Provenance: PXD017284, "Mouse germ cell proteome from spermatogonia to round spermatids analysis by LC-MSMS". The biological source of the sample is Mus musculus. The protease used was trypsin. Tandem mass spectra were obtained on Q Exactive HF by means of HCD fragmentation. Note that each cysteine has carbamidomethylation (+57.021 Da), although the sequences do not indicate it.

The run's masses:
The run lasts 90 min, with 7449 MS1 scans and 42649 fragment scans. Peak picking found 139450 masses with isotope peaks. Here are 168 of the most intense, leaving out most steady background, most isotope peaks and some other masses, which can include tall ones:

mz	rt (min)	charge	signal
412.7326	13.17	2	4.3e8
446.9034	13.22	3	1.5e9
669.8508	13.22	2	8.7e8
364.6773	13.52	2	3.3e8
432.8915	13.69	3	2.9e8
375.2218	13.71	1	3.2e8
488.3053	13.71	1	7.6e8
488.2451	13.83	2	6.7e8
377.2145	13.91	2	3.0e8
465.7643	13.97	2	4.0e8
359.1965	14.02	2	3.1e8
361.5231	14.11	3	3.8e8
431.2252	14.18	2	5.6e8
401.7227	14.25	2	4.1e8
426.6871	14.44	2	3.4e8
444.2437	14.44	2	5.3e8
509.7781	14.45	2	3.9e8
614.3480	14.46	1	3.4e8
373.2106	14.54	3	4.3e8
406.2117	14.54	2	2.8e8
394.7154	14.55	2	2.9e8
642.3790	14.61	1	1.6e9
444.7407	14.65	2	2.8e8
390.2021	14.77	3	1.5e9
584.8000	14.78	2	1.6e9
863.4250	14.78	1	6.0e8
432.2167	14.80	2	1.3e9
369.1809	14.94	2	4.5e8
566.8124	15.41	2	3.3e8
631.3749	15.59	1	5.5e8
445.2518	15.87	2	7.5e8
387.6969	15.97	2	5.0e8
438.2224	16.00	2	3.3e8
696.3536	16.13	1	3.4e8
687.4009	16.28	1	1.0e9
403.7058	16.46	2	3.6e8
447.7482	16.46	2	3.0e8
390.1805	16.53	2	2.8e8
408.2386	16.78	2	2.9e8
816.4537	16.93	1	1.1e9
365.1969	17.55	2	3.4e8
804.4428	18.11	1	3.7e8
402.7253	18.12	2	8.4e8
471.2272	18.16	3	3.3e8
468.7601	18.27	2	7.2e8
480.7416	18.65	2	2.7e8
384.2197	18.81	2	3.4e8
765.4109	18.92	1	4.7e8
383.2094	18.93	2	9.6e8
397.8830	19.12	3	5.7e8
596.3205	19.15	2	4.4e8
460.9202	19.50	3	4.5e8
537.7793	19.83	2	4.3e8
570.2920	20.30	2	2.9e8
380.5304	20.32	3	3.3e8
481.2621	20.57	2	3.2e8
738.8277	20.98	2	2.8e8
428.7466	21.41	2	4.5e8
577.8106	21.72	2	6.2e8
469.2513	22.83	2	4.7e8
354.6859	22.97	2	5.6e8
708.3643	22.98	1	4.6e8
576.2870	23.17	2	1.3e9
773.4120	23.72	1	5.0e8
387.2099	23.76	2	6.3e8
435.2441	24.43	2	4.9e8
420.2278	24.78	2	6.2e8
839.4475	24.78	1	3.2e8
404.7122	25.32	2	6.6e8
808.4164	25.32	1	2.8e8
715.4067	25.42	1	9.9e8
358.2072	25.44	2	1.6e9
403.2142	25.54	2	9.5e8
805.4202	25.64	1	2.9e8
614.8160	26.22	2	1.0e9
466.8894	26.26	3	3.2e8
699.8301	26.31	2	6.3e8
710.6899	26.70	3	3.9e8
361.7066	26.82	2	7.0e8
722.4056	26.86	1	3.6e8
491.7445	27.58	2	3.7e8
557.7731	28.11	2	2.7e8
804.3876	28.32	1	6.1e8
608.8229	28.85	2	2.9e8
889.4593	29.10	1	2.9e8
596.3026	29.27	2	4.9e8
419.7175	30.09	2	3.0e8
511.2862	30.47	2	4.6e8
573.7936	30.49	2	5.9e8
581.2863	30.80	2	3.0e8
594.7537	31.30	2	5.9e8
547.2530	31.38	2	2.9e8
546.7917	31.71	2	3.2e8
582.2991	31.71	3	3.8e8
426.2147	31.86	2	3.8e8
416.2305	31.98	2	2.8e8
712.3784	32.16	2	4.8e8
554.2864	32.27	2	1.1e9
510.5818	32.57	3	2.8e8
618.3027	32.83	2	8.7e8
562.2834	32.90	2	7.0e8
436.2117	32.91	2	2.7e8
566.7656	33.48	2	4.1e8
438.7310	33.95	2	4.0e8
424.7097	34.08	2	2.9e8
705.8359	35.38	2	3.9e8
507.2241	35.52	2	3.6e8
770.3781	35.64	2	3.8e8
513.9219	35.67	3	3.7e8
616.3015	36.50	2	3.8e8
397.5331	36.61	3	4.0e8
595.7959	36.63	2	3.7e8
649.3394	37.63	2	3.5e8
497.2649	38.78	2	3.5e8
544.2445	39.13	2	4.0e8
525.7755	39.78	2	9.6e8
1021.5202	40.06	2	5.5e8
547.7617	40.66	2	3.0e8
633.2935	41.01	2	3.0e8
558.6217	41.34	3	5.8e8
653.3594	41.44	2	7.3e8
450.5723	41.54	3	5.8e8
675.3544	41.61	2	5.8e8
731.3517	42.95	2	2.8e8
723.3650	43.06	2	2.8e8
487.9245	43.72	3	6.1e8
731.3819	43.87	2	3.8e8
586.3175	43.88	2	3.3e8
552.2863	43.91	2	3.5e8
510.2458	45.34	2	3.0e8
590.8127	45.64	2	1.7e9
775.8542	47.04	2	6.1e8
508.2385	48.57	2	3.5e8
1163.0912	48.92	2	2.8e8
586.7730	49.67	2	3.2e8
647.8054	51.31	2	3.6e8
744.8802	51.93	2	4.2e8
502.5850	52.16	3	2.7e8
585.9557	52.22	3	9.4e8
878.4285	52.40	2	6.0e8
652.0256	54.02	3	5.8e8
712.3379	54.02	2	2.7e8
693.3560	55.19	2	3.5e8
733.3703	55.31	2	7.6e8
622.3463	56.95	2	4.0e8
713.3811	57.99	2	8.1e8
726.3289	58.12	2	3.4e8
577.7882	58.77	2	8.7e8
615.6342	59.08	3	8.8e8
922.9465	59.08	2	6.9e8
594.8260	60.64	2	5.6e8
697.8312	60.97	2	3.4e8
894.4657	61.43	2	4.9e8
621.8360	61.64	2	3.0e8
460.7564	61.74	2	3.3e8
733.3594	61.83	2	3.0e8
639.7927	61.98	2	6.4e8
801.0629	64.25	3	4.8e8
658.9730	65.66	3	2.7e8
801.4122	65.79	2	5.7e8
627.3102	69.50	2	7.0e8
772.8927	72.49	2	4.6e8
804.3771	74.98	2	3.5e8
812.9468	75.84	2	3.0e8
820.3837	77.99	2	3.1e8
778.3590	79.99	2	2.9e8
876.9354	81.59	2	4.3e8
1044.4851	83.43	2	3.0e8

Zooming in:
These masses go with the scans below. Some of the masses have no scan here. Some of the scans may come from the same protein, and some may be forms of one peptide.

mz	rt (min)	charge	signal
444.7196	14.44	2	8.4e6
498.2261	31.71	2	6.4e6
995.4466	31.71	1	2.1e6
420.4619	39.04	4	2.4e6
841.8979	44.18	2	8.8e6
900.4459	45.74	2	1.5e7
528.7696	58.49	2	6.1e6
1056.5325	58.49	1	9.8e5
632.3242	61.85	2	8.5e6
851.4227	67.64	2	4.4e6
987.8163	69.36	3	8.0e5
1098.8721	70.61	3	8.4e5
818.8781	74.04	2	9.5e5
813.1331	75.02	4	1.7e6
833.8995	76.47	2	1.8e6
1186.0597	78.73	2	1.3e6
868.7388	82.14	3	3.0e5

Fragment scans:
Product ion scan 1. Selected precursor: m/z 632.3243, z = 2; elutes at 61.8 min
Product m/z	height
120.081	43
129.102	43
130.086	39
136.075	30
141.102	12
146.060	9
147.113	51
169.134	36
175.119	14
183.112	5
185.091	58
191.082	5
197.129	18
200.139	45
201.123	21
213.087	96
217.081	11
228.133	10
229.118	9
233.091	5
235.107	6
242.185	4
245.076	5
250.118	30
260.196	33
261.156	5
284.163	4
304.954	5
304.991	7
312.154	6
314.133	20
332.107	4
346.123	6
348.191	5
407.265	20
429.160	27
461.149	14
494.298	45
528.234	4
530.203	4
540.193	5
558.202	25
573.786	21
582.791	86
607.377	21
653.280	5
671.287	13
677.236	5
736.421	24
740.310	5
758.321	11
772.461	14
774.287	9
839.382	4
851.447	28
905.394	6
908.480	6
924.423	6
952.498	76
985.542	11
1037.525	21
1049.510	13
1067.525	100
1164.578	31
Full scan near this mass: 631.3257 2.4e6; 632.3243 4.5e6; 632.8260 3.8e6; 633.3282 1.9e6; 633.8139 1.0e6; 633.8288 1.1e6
Interpreted peaks: 147.113: y1, 260.196: y2, 407.265: y3, 494.298: y4, 607.377: y5, 736.421: y6, 851.447: y7, 952.498: y8, 1067.525: y9, 1164.578: y10, 582.791: y10^2+, 197.129: b2, 312.154: b3, 528.234: b5, 129.102: y1-H2O, 130.086: y1-NH3, 242.185: y2-H2O, 1049.510: y9-H2O, 573.786: y10-H2O^2+, 839.382: b8-H2O, 169.134: a2, 284.163: a3, 183.112: IS-H2O internal, 185.091: PD-CO internal, 201.123: IS internal, 213.087: PD internal, 217.081: DT internal, 235.107: SF internal, 245.076: DE internal, 314.133: PDT internal, 332.107: DTD internal, 346.123: TDE internal, 348.191: ISF internal, 429.160: PDTD internal, 461.149: DTDE internal, 558.202: PDTDE internal, 671.287: PDTDEI internal, 120.081: immonium F
Peptide call: VPDTDEISFLK - 0.99
Source protein: Ras GTPase-activating protein 1 (Rasa1, E9PYG6)

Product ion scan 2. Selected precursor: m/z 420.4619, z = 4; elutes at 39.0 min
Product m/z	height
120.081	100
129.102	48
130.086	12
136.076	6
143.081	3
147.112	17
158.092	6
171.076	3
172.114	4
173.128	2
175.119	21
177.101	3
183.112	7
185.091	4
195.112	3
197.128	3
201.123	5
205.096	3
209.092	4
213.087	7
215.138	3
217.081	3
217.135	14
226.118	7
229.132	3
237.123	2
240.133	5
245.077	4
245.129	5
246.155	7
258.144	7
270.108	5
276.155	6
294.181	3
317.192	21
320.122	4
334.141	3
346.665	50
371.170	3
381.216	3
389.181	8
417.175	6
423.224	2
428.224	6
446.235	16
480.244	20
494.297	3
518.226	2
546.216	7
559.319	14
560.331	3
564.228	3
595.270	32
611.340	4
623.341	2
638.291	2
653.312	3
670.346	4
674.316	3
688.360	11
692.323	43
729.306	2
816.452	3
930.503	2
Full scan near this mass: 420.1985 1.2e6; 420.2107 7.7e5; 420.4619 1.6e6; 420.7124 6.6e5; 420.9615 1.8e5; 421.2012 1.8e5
Interpreted peaks: 175.119: y1, 246.155: y2, 317.192: y3, 446.235: y4, 559.319: y5, 688.360: y6, 816.452: y7, 930.503: y8, 653.312: y11^2+, 245.129: b2, 158.092: y1-NH3, 229.132: y2-NH3, 428.224: y4-H2O, 670.346: y6-H2O, 217.135: a2
Peptide call: MLKDEMNKEIEAAR as its M+1 isotope - 0.99
Source protein: Outer dense fiber protein 2 (Odf2, A3KGV1)

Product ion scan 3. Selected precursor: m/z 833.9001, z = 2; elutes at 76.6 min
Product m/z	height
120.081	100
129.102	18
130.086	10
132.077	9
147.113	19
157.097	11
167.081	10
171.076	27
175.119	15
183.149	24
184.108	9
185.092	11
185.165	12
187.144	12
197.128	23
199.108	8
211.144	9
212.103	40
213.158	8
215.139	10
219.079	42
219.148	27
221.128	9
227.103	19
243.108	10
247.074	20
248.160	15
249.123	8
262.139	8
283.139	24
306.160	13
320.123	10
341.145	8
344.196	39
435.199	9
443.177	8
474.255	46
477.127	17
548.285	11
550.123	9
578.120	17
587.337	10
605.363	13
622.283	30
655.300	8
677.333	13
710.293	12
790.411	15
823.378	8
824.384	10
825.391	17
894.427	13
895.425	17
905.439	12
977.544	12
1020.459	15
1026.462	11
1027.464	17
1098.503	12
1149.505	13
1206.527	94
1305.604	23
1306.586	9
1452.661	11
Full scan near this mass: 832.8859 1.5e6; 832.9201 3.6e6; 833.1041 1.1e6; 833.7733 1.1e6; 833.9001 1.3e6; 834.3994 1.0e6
Interpreted peaks: 175.119: y1, 306.160: y2, 435.199: y3, 548.285: y4, 677.333: y5, 790.411: y6, 905.439: y7, 1020.459: y8, 1149.505: y9, 1206.527: y10, 1305.604: y11, 1452.661: y12, 215.139: b2, 197.128: b2-H2O, 344.196: b3-H2O, 187.144: a2, 825.391: parent-NH3^2+, 120.081: immonium F
Peptide call: LTFVGEDDIEIEMR - 0.99
Source protein: Tudor and KH domain-containing protein (Tdrkh, Q80VL1)

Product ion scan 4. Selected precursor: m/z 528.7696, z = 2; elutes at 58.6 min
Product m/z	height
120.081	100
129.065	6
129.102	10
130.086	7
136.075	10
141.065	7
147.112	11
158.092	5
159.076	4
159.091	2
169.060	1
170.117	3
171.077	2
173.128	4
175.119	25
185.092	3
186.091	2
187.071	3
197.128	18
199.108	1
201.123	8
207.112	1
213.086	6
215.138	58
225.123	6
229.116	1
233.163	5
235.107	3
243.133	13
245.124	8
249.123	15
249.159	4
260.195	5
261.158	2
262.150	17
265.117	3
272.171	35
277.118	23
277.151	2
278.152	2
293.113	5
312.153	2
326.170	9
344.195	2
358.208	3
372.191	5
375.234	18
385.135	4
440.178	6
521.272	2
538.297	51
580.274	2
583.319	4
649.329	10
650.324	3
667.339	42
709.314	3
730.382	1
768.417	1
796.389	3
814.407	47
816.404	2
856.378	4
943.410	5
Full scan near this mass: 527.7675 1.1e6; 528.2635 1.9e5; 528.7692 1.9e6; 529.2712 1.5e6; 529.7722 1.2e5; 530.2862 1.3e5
Interpreted peaks: 175.119: y1, 262.150: y2, 375.234: y3, 538.297: y4, 667.339: y5, 814.407: y6, 243.133: b2, 158.092: y1-NH3, 245.124: y2-NH3, 358.208: y3-NH3, 521.272: y4-NH3, 649.329: y5-H2O, 796.389: y6-H2O, 225.123: b2-H2O, 372.191: b3-H2O, 215.138: a2, 173.128: IS-CO internal, 201.123: IS internal, 233.163: LF-CO internal, 249.123: FE-CO internal, 249.159: YI-CO internal, 261.158: LF internal, 265.117: EY-CO internal, 277.118: FE internal, 277.151: YI internal, 293.113: EY internal, 440.178: FEY internal, 120.081: immonium F, 136.075: immonium Y
Peptide call: ELFEYISR - 0.99
Source protein: Intraflagellar transport protein 46 homolog (Ift46, Q9DB07)

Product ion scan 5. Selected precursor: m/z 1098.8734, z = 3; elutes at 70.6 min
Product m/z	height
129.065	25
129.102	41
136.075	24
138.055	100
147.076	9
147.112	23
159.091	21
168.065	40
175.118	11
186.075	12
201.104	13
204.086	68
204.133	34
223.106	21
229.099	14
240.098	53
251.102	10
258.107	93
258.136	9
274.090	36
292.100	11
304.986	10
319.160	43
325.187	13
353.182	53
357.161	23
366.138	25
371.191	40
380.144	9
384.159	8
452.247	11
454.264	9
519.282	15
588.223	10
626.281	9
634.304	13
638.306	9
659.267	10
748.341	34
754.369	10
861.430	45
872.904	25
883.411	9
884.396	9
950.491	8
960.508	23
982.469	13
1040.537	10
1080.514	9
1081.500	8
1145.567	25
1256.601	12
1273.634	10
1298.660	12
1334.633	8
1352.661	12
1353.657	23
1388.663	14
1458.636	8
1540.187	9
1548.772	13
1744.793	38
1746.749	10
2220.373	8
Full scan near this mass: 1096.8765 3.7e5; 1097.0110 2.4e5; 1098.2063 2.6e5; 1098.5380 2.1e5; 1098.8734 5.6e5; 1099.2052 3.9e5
Interpreted peaks: 147.112: y1, 204.133: y2, 319.160: y3, 519.282: y5, 634.304: y6, 748.341: y7, 861.430: y8, 960.508: y9, 1145.567: y11, 1273.634: y12, 1388.663: y13, 1744.793: y16, 872.904: y16^2+, 258.107: b2, 371.191: b3, 982.469: b8, 1352.661: b11, 1548.772: b13, 129.102: y1-H2O, 201.104: y4-NH3^2+, 1256.601: y12-NH3, 240.098: b2-H2O, 353.182: b3-H2O, 452.247: b4-H2O, 638.306: b6-H2O, 229.099: PM internal, 357.161: PMQ internal, 454.264: KEPV internal, 136.075: immonium Y, 1353.657: b11 isotope
Peptide call: EQIVEGYYLKEPVPMQDQGQVLNDTVDGK as its M+2 isotope - 0.99
Source protein: Ras GTPase-activating protein 1 (Rasa1, E9PYG6)

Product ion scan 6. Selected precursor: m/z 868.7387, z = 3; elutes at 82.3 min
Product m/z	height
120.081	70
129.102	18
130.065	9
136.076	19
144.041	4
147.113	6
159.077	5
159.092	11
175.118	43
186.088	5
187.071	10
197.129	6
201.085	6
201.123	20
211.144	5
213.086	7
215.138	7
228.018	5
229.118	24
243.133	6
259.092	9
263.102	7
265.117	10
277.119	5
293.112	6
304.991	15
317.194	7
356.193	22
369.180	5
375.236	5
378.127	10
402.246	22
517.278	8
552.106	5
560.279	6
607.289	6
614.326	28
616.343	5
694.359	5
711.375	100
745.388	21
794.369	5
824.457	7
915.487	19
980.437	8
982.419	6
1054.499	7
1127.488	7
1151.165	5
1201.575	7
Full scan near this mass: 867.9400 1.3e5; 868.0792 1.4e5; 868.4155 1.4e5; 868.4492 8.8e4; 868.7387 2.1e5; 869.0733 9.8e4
Interpreted peaks: 175.118: y1, 402.246: y3, 517.278: y4, 614.326: y5, 711.375: y6, 356.193: y6^2+, 824.457: y7, 1054.499: y9, 1201.575: y10, 187.071: b2, 694.359: y6-NH3, 607.289: b6-H2O, 159.077: a2, 186.088: GQ internal, 197.129: PV internal, 201.123: DL-CO internal, 211.144: LP internal, 213.086: PD internal, 229.118: DL internal, 259.092: EE internal, 263.102: FD internal, 277.119: EF internal, 378.127: FDD internal, 120.081: immonium F, 159.092: immonium W
Peptide call: EGQNPVWSEEFVFDDLPPDINR as its M+1 isotope - 0.90
Source protein: Ras GTPase-activating protein 1 (Rasa1, E9PYG6)

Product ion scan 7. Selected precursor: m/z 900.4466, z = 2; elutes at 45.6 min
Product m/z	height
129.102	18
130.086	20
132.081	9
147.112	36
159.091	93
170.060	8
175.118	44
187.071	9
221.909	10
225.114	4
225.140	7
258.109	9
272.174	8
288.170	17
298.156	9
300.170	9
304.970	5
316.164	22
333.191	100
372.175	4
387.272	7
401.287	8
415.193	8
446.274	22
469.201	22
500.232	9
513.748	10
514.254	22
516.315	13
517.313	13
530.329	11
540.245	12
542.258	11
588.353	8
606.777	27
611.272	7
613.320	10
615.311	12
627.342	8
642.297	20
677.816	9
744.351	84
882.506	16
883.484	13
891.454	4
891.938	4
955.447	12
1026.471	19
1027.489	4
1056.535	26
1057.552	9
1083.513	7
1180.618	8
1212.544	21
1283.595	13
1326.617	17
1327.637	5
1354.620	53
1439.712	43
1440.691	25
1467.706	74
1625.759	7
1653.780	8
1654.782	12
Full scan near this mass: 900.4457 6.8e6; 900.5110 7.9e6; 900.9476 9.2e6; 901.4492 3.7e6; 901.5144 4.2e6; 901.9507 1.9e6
Interpreted peaks: 147.112: y1, 333.191: y2, 446.274: y3, 517.313: y4, 588.353: y5, 1056.535: y11, 415.193: b3, 514.254: b4, 615.311: b5, 744.351: b6, 955.447: b9, 1026.471: b10, 513.748: b10^2+, 1083.513: b11, 542.258: b11^2+, 1212.544: b12, 606.777: b12^2+, 1283.595: b13, 642.297: b13^2+, 1354.620: b14, 677.816: b14^2+, 1467.706: b15, 1653.780: b16, 129.102: y1-H2O, 130.086: y1-NH3, 316.164: y2-NH3, 1625.759: y16-H2O, 1439.712: a15, 891.454: parent-H2O^2+, 891.938: parent-NH3^2+, 187.071: GE internal, 258.109: AGE internal, 272.174: LW-CO internal, 300.170: LW internal, 469.201: PGGAGE internal, 159.091: immonium W, 1654.782: b16 isotope
Peptide call: REEVTEPGGAGEAALWK - 0.99
Source protein: Tudor and KH domain-containing protein (Tdrkh, Q80VL1)

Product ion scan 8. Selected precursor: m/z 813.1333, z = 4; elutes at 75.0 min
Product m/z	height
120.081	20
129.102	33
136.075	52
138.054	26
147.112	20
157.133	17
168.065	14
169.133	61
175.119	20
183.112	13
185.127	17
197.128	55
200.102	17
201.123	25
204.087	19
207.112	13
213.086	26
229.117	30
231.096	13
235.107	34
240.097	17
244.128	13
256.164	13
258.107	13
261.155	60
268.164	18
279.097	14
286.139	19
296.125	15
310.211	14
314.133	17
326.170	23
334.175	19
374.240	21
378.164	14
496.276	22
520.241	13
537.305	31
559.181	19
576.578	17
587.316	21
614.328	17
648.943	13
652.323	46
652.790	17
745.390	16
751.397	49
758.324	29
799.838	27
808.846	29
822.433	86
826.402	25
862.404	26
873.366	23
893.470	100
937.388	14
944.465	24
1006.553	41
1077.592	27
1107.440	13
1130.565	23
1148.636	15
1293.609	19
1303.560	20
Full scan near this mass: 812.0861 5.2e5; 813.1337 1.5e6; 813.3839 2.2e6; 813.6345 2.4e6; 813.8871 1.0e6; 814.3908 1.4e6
Interpreted peaks: no ion series assigned
Peptide call: no peptide assigned

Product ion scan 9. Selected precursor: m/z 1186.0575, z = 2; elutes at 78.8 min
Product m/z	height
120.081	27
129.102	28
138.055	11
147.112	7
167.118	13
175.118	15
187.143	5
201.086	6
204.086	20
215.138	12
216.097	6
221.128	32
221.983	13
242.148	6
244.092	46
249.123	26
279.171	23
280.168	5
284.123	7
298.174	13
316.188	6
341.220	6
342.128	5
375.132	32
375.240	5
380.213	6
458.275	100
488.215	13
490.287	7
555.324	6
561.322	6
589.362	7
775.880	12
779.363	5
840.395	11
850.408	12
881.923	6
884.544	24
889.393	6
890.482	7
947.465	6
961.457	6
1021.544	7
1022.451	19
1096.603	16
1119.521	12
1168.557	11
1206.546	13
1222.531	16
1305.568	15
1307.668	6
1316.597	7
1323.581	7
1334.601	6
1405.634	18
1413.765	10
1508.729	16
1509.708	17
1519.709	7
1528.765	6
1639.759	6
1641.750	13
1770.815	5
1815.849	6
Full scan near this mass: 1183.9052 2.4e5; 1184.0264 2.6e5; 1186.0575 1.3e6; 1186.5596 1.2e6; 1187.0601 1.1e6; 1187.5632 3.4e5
Interpreted peaks: 279.171: y2, 380.213: y3, 1815.849: y18, 375.240: b3, 961.457: b8, 1119.521: b10, 1206.546: b11, 1334.601: b12, 1405.634: b13, 889.393: b17^2+, 458.275: b4-H3PO4, 555.324: b5-H3PO4, 1021.544: b10-H3PO4, 1316.597: b12-H2O, 1307.668: b13-H3PO4, 775.880: b16-H3PO4^2+, 840.395: b17-H3PO4^2+, 947.465: b19-H3PO4^2+, 244.092: AGD internal, 120.081: immonium F
Peptide call: KVFT(ph)PPPNSASQAGDAETLTFI - 0.95
Source protein: Intraflagellar transport protein 46 homolog (Ift46, Q9DB07)

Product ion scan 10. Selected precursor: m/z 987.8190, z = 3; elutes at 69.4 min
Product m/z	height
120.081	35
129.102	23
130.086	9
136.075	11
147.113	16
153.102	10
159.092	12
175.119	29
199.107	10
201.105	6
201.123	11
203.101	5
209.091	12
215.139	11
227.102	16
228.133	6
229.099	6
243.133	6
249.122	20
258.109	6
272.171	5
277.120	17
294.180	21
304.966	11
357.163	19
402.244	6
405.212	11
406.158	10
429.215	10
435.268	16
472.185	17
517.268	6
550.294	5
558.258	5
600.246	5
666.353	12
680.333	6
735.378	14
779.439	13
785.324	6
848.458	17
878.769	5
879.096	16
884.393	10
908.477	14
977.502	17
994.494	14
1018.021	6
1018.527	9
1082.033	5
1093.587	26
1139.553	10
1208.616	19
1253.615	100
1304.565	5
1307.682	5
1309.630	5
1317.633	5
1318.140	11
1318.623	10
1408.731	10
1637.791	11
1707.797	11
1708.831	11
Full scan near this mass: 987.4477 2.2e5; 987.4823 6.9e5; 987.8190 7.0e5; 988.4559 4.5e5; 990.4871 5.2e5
Interpreted peaks: 175.119: y1, 666.353: y5, 779.439: y6, 908.477: y7, 1093.587: y9, 1208.616: y10, 1307.682: y11, 1408.731: y12, 1637.791: y14, 1018.021: y18^2+, 1082.033: y19^2+, 1139.553: y20^2+, 1317.633: y23^2+, 227.102: b2, 209.091: b2-H2O, 405.212: b4-H2O, 199.107: a2, 294.180: PVP internal, 472.185: PMQD internal, 136.075: immonium Y, 1018.527: y18^2+ isotope, 1318.140: y23^2+ isotope
Peptide call: EPVPMQDQGQVLNDTVDGKEIYNTIR as its M+2 isotope - 0.99
Source protein: Ras GTPase-activating protein 1 (Rasa1, E9PYG6)

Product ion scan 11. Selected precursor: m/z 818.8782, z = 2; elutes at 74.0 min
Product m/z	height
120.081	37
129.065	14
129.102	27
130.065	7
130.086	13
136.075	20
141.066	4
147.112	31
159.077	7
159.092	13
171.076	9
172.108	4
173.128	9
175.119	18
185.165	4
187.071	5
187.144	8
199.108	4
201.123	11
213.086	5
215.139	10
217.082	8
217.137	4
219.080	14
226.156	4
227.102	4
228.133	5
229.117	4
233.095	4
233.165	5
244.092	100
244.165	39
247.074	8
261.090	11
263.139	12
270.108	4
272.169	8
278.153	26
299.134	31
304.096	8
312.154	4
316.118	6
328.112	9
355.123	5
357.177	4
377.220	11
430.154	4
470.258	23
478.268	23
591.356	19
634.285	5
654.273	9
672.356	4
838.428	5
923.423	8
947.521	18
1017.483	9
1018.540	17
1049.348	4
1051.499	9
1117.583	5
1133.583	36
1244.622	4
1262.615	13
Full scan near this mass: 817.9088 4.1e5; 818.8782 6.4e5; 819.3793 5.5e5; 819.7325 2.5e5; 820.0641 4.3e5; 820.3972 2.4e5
Interpreted peaks: 147.112: y1, 278.153: y2, 377.220: y3, 478.268: y4, 591.356: y5, 947.521: y8, 1133.583: y10, 1262.615: y11, 129.065: b2, 244.092: b3, 129.102: y1-H2O, 130.086: y1-NH3, 1244.622: y11-H2O, 304.096: GDM internal, 357.177: ENI internal, 430.154: N(deam)AEN internal, 470.258: ENIL internal
Peptide call: AGDMEN(deam)AENILTVMK - 0.99
Source protein: Leucine-rich PPR motif-containing protein, mitochondrial (Lrpprc, Q6PB66)

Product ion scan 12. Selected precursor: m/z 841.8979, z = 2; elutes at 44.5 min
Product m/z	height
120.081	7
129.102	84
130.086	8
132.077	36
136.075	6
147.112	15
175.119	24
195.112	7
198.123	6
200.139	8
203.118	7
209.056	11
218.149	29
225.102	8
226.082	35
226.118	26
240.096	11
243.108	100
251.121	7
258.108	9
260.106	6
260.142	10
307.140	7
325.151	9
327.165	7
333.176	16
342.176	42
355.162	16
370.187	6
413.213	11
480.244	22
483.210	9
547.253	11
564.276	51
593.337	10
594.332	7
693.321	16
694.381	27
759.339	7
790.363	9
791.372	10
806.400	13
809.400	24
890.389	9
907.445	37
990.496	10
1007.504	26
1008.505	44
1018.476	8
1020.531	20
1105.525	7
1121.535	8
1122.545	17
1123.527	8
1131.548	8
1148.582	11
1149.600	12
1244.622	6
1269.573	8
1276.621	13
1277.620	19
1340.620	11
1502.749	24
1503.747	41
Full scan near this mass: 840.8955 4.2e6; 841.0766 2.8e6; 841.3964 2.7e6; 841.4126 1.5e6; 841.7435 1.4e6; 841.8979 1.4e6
Against scan 3, the neutral mass is about 16.00 Da heavier. The peaks in common include scan 3's y1. Moved by the same mass: that scan's y4 to 564.276, y5 to 693.321, y6 to 806.400.
Interpreted peaks: 175.119: y1, 564.276: y4, 693.321: y5, 806.400: y6, 990.496: b9, 547.253: y4-NH3, 120.081: immonium F
Peptide call: LTFVGEDDIEIEM(ox)R - 0.90
Source protein: Tudor and KH domain-containing protein (Tdrkh, Q80VL1)

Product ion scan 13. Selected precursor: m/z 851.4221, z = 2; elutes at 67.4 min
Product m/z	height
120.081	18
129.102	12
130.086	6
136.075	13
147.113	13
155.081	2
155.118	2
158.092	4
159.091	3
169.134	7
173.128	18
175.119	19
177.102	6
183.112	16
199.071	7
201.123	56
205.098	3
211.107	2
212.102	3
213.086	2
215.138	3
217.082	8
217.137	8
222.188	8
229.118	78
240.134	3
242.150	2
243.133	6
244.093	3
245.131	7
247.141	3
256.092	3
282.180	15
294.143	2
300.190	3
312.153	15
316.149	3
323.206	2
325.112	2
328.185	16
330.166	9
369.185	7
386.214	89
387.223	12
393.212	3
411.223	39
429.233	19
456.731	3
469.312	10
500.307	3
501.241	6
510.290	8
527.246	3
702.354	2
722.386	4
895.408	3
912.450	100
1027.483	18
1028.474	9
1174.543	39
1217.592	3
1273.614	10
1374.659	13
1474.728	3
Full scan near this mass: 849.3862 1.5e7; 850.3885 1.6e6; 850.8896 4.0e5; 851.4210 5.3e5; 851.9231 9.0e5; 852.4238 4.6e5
Interpreted peaks: 175.119: y1, 386.214: y3, 501.241: y4, 912.450: y8, 456.731: y8^2+, 1027.483: y9, 1174.543: y10, 1273.614: y11, 1374.659: y12, 229.118: b2, 328.185: b3, 429.233: b4, 158.092: y1-NH3, 369.185: y3-NH3, 211.107: b2-H2O, 411.223: b4-H2O, 510.290: b5-H2O, 201.123: a2, 300.190: a3, 212.102: PN internal, 213.086: DP internal, 247.141: VF internal, 312.153: EVT-H2O internal, 316.149: SLD internal, 330.166: EVT internal, 527.246: PNSLD internal, 120.081: immonium F
Peptide call: VEVTVFDPNSLDPNR - 0.99
Source protein: Endoplasmic reticulum-Golgi intermediate compartment protein 3 (Ergic3, Q9CQE7)

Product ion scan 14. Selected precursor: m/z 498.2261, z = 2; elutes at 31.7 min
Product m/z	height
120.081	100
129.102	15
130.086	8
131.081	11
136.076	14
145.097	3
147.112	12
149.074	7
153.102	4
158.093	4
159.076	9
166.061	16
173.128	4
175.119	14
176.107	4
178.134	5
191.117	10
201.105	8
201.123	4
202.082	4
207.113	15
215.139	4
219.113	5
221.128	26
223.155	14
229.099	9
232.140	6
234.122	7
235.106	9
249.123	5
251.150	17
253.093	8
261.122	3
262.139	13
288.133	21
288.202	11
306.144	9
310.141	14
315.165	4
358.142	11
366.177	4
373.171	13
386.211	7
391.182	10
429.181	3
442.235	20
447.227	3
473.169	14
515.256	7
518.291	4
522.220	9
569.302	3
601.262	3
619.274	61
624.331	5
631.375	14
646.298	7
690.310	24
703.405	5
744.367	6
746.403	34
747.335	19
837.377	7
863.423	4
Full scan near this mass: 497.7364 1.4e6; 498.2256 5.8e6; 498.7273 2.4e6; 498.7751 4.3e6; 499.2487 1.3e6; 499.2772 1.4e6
Interpreted peaks: 147.112: y1, 262.139: y2, 391.182: y3, 522.220: y4, 619.274: y5, 310.141: y5^2+, 690.310: y6, 837.377: y7, 159.076: b2, 306.144: b3, 129.102: y1-H2O, 130.086: y1-NH3, 373.171: y3-H2O, 601.262: y5-H2O, 288.133: b3-H2O, 131.081: a2, 191.117: FA-CO internal, 201.105: PM-CO internal, 207.113: SF-CO internal, 219.113: FA internal, 229.099: PM internal, 235.106: SF internal, 358.142: PME internal, 429.181: APME internal, 473.169: PMED internal, 120.081: immonium F
Peptide call: ASFAPMEDK - 0.99
Source protein: Outer dense fiber protein 2 (Odf2, A3KGV1)

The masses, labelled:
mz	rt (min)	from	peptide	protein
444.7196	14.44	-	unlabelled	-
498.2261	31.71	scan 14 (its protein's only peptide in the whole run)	ASFAPMEDK	Odf2 (rests on one peptide)
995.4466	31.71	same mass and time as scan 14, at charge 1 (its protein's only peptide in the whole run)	ASFAPMEDK	Odf2 (rests on one peptide)
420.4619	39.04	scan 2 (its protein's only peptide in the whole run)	MLKDEMNKEIEAAR as its M+1 isotope	Odf2 (rests on one peptide)
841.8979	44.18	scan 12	LTFVGEDDIEIEM(ox)R	Tdrkh
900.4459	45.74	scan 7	REEVTEPGGAGEAALWK	Tdrkh
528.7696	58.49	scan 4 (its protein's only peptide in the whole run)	ELFEYISR	Ift46 (rests on one peptide)
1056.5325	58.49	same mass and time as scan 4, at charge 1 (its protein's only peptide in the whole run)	ELFEYISR	Ift46 (rests on one peptide)
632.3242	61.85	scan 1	VPDTDEISFLK	Rasa1
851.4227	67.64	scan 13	VEVTVFDPNSLDPNR	Ergic3
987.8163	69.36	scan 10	EPVPMQDQGQVLNDTVDGKEIYNTIR as its M+2 isotope	Rasa1
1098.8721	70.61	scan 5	EQIVEGYYLKEPVPMQDQGQVLNDTVDGK as its M+2 isotope	Rasa1
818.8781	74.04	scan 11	AGDMEN(deam)AENILTVMK	Lrpprc
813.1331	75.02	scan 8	unlabelled	-
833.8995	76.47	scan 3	LTFVGEDDIEIEMR	Tdrkh
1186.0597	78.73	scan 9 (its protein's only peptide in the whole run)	KVFT(ph)PPPNSASQAGDAETLTFI	Ift46 (rests on one peptide)
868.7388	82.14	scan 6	EGQNPVWSEEFVFDDLPPDINR as its M+1 isotope	Rasa1

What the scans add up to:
- Scans 1, 5, 6 and 10: 4 peptides of Ras GTPase-activating protein 1 (Rasa1, E9PYG6). These scans cover residues 284-294, 420-455 and 623-644 of its 1038 residues.
- Scans 2 and 14: 2 peptides of Outer dense fiber protein 2 (Odf2, A3KGV1). These scans cover residues 513-521 and 573-586 of its 830 residues.
- Scans 3, 7 and 12: 2 peptides of Tudor and KH domain-containing protein (Tdrkh, Q80VL1). These scans cover residues 45-58 and 222-238 of its 560 residues.
- Scans 4 and 9: 2 peptides of Intraflagellar transport protein 46 homolog (Ift46, Q9DB07). These scans cover residues 77-84 and 280-301 of its 301 residues.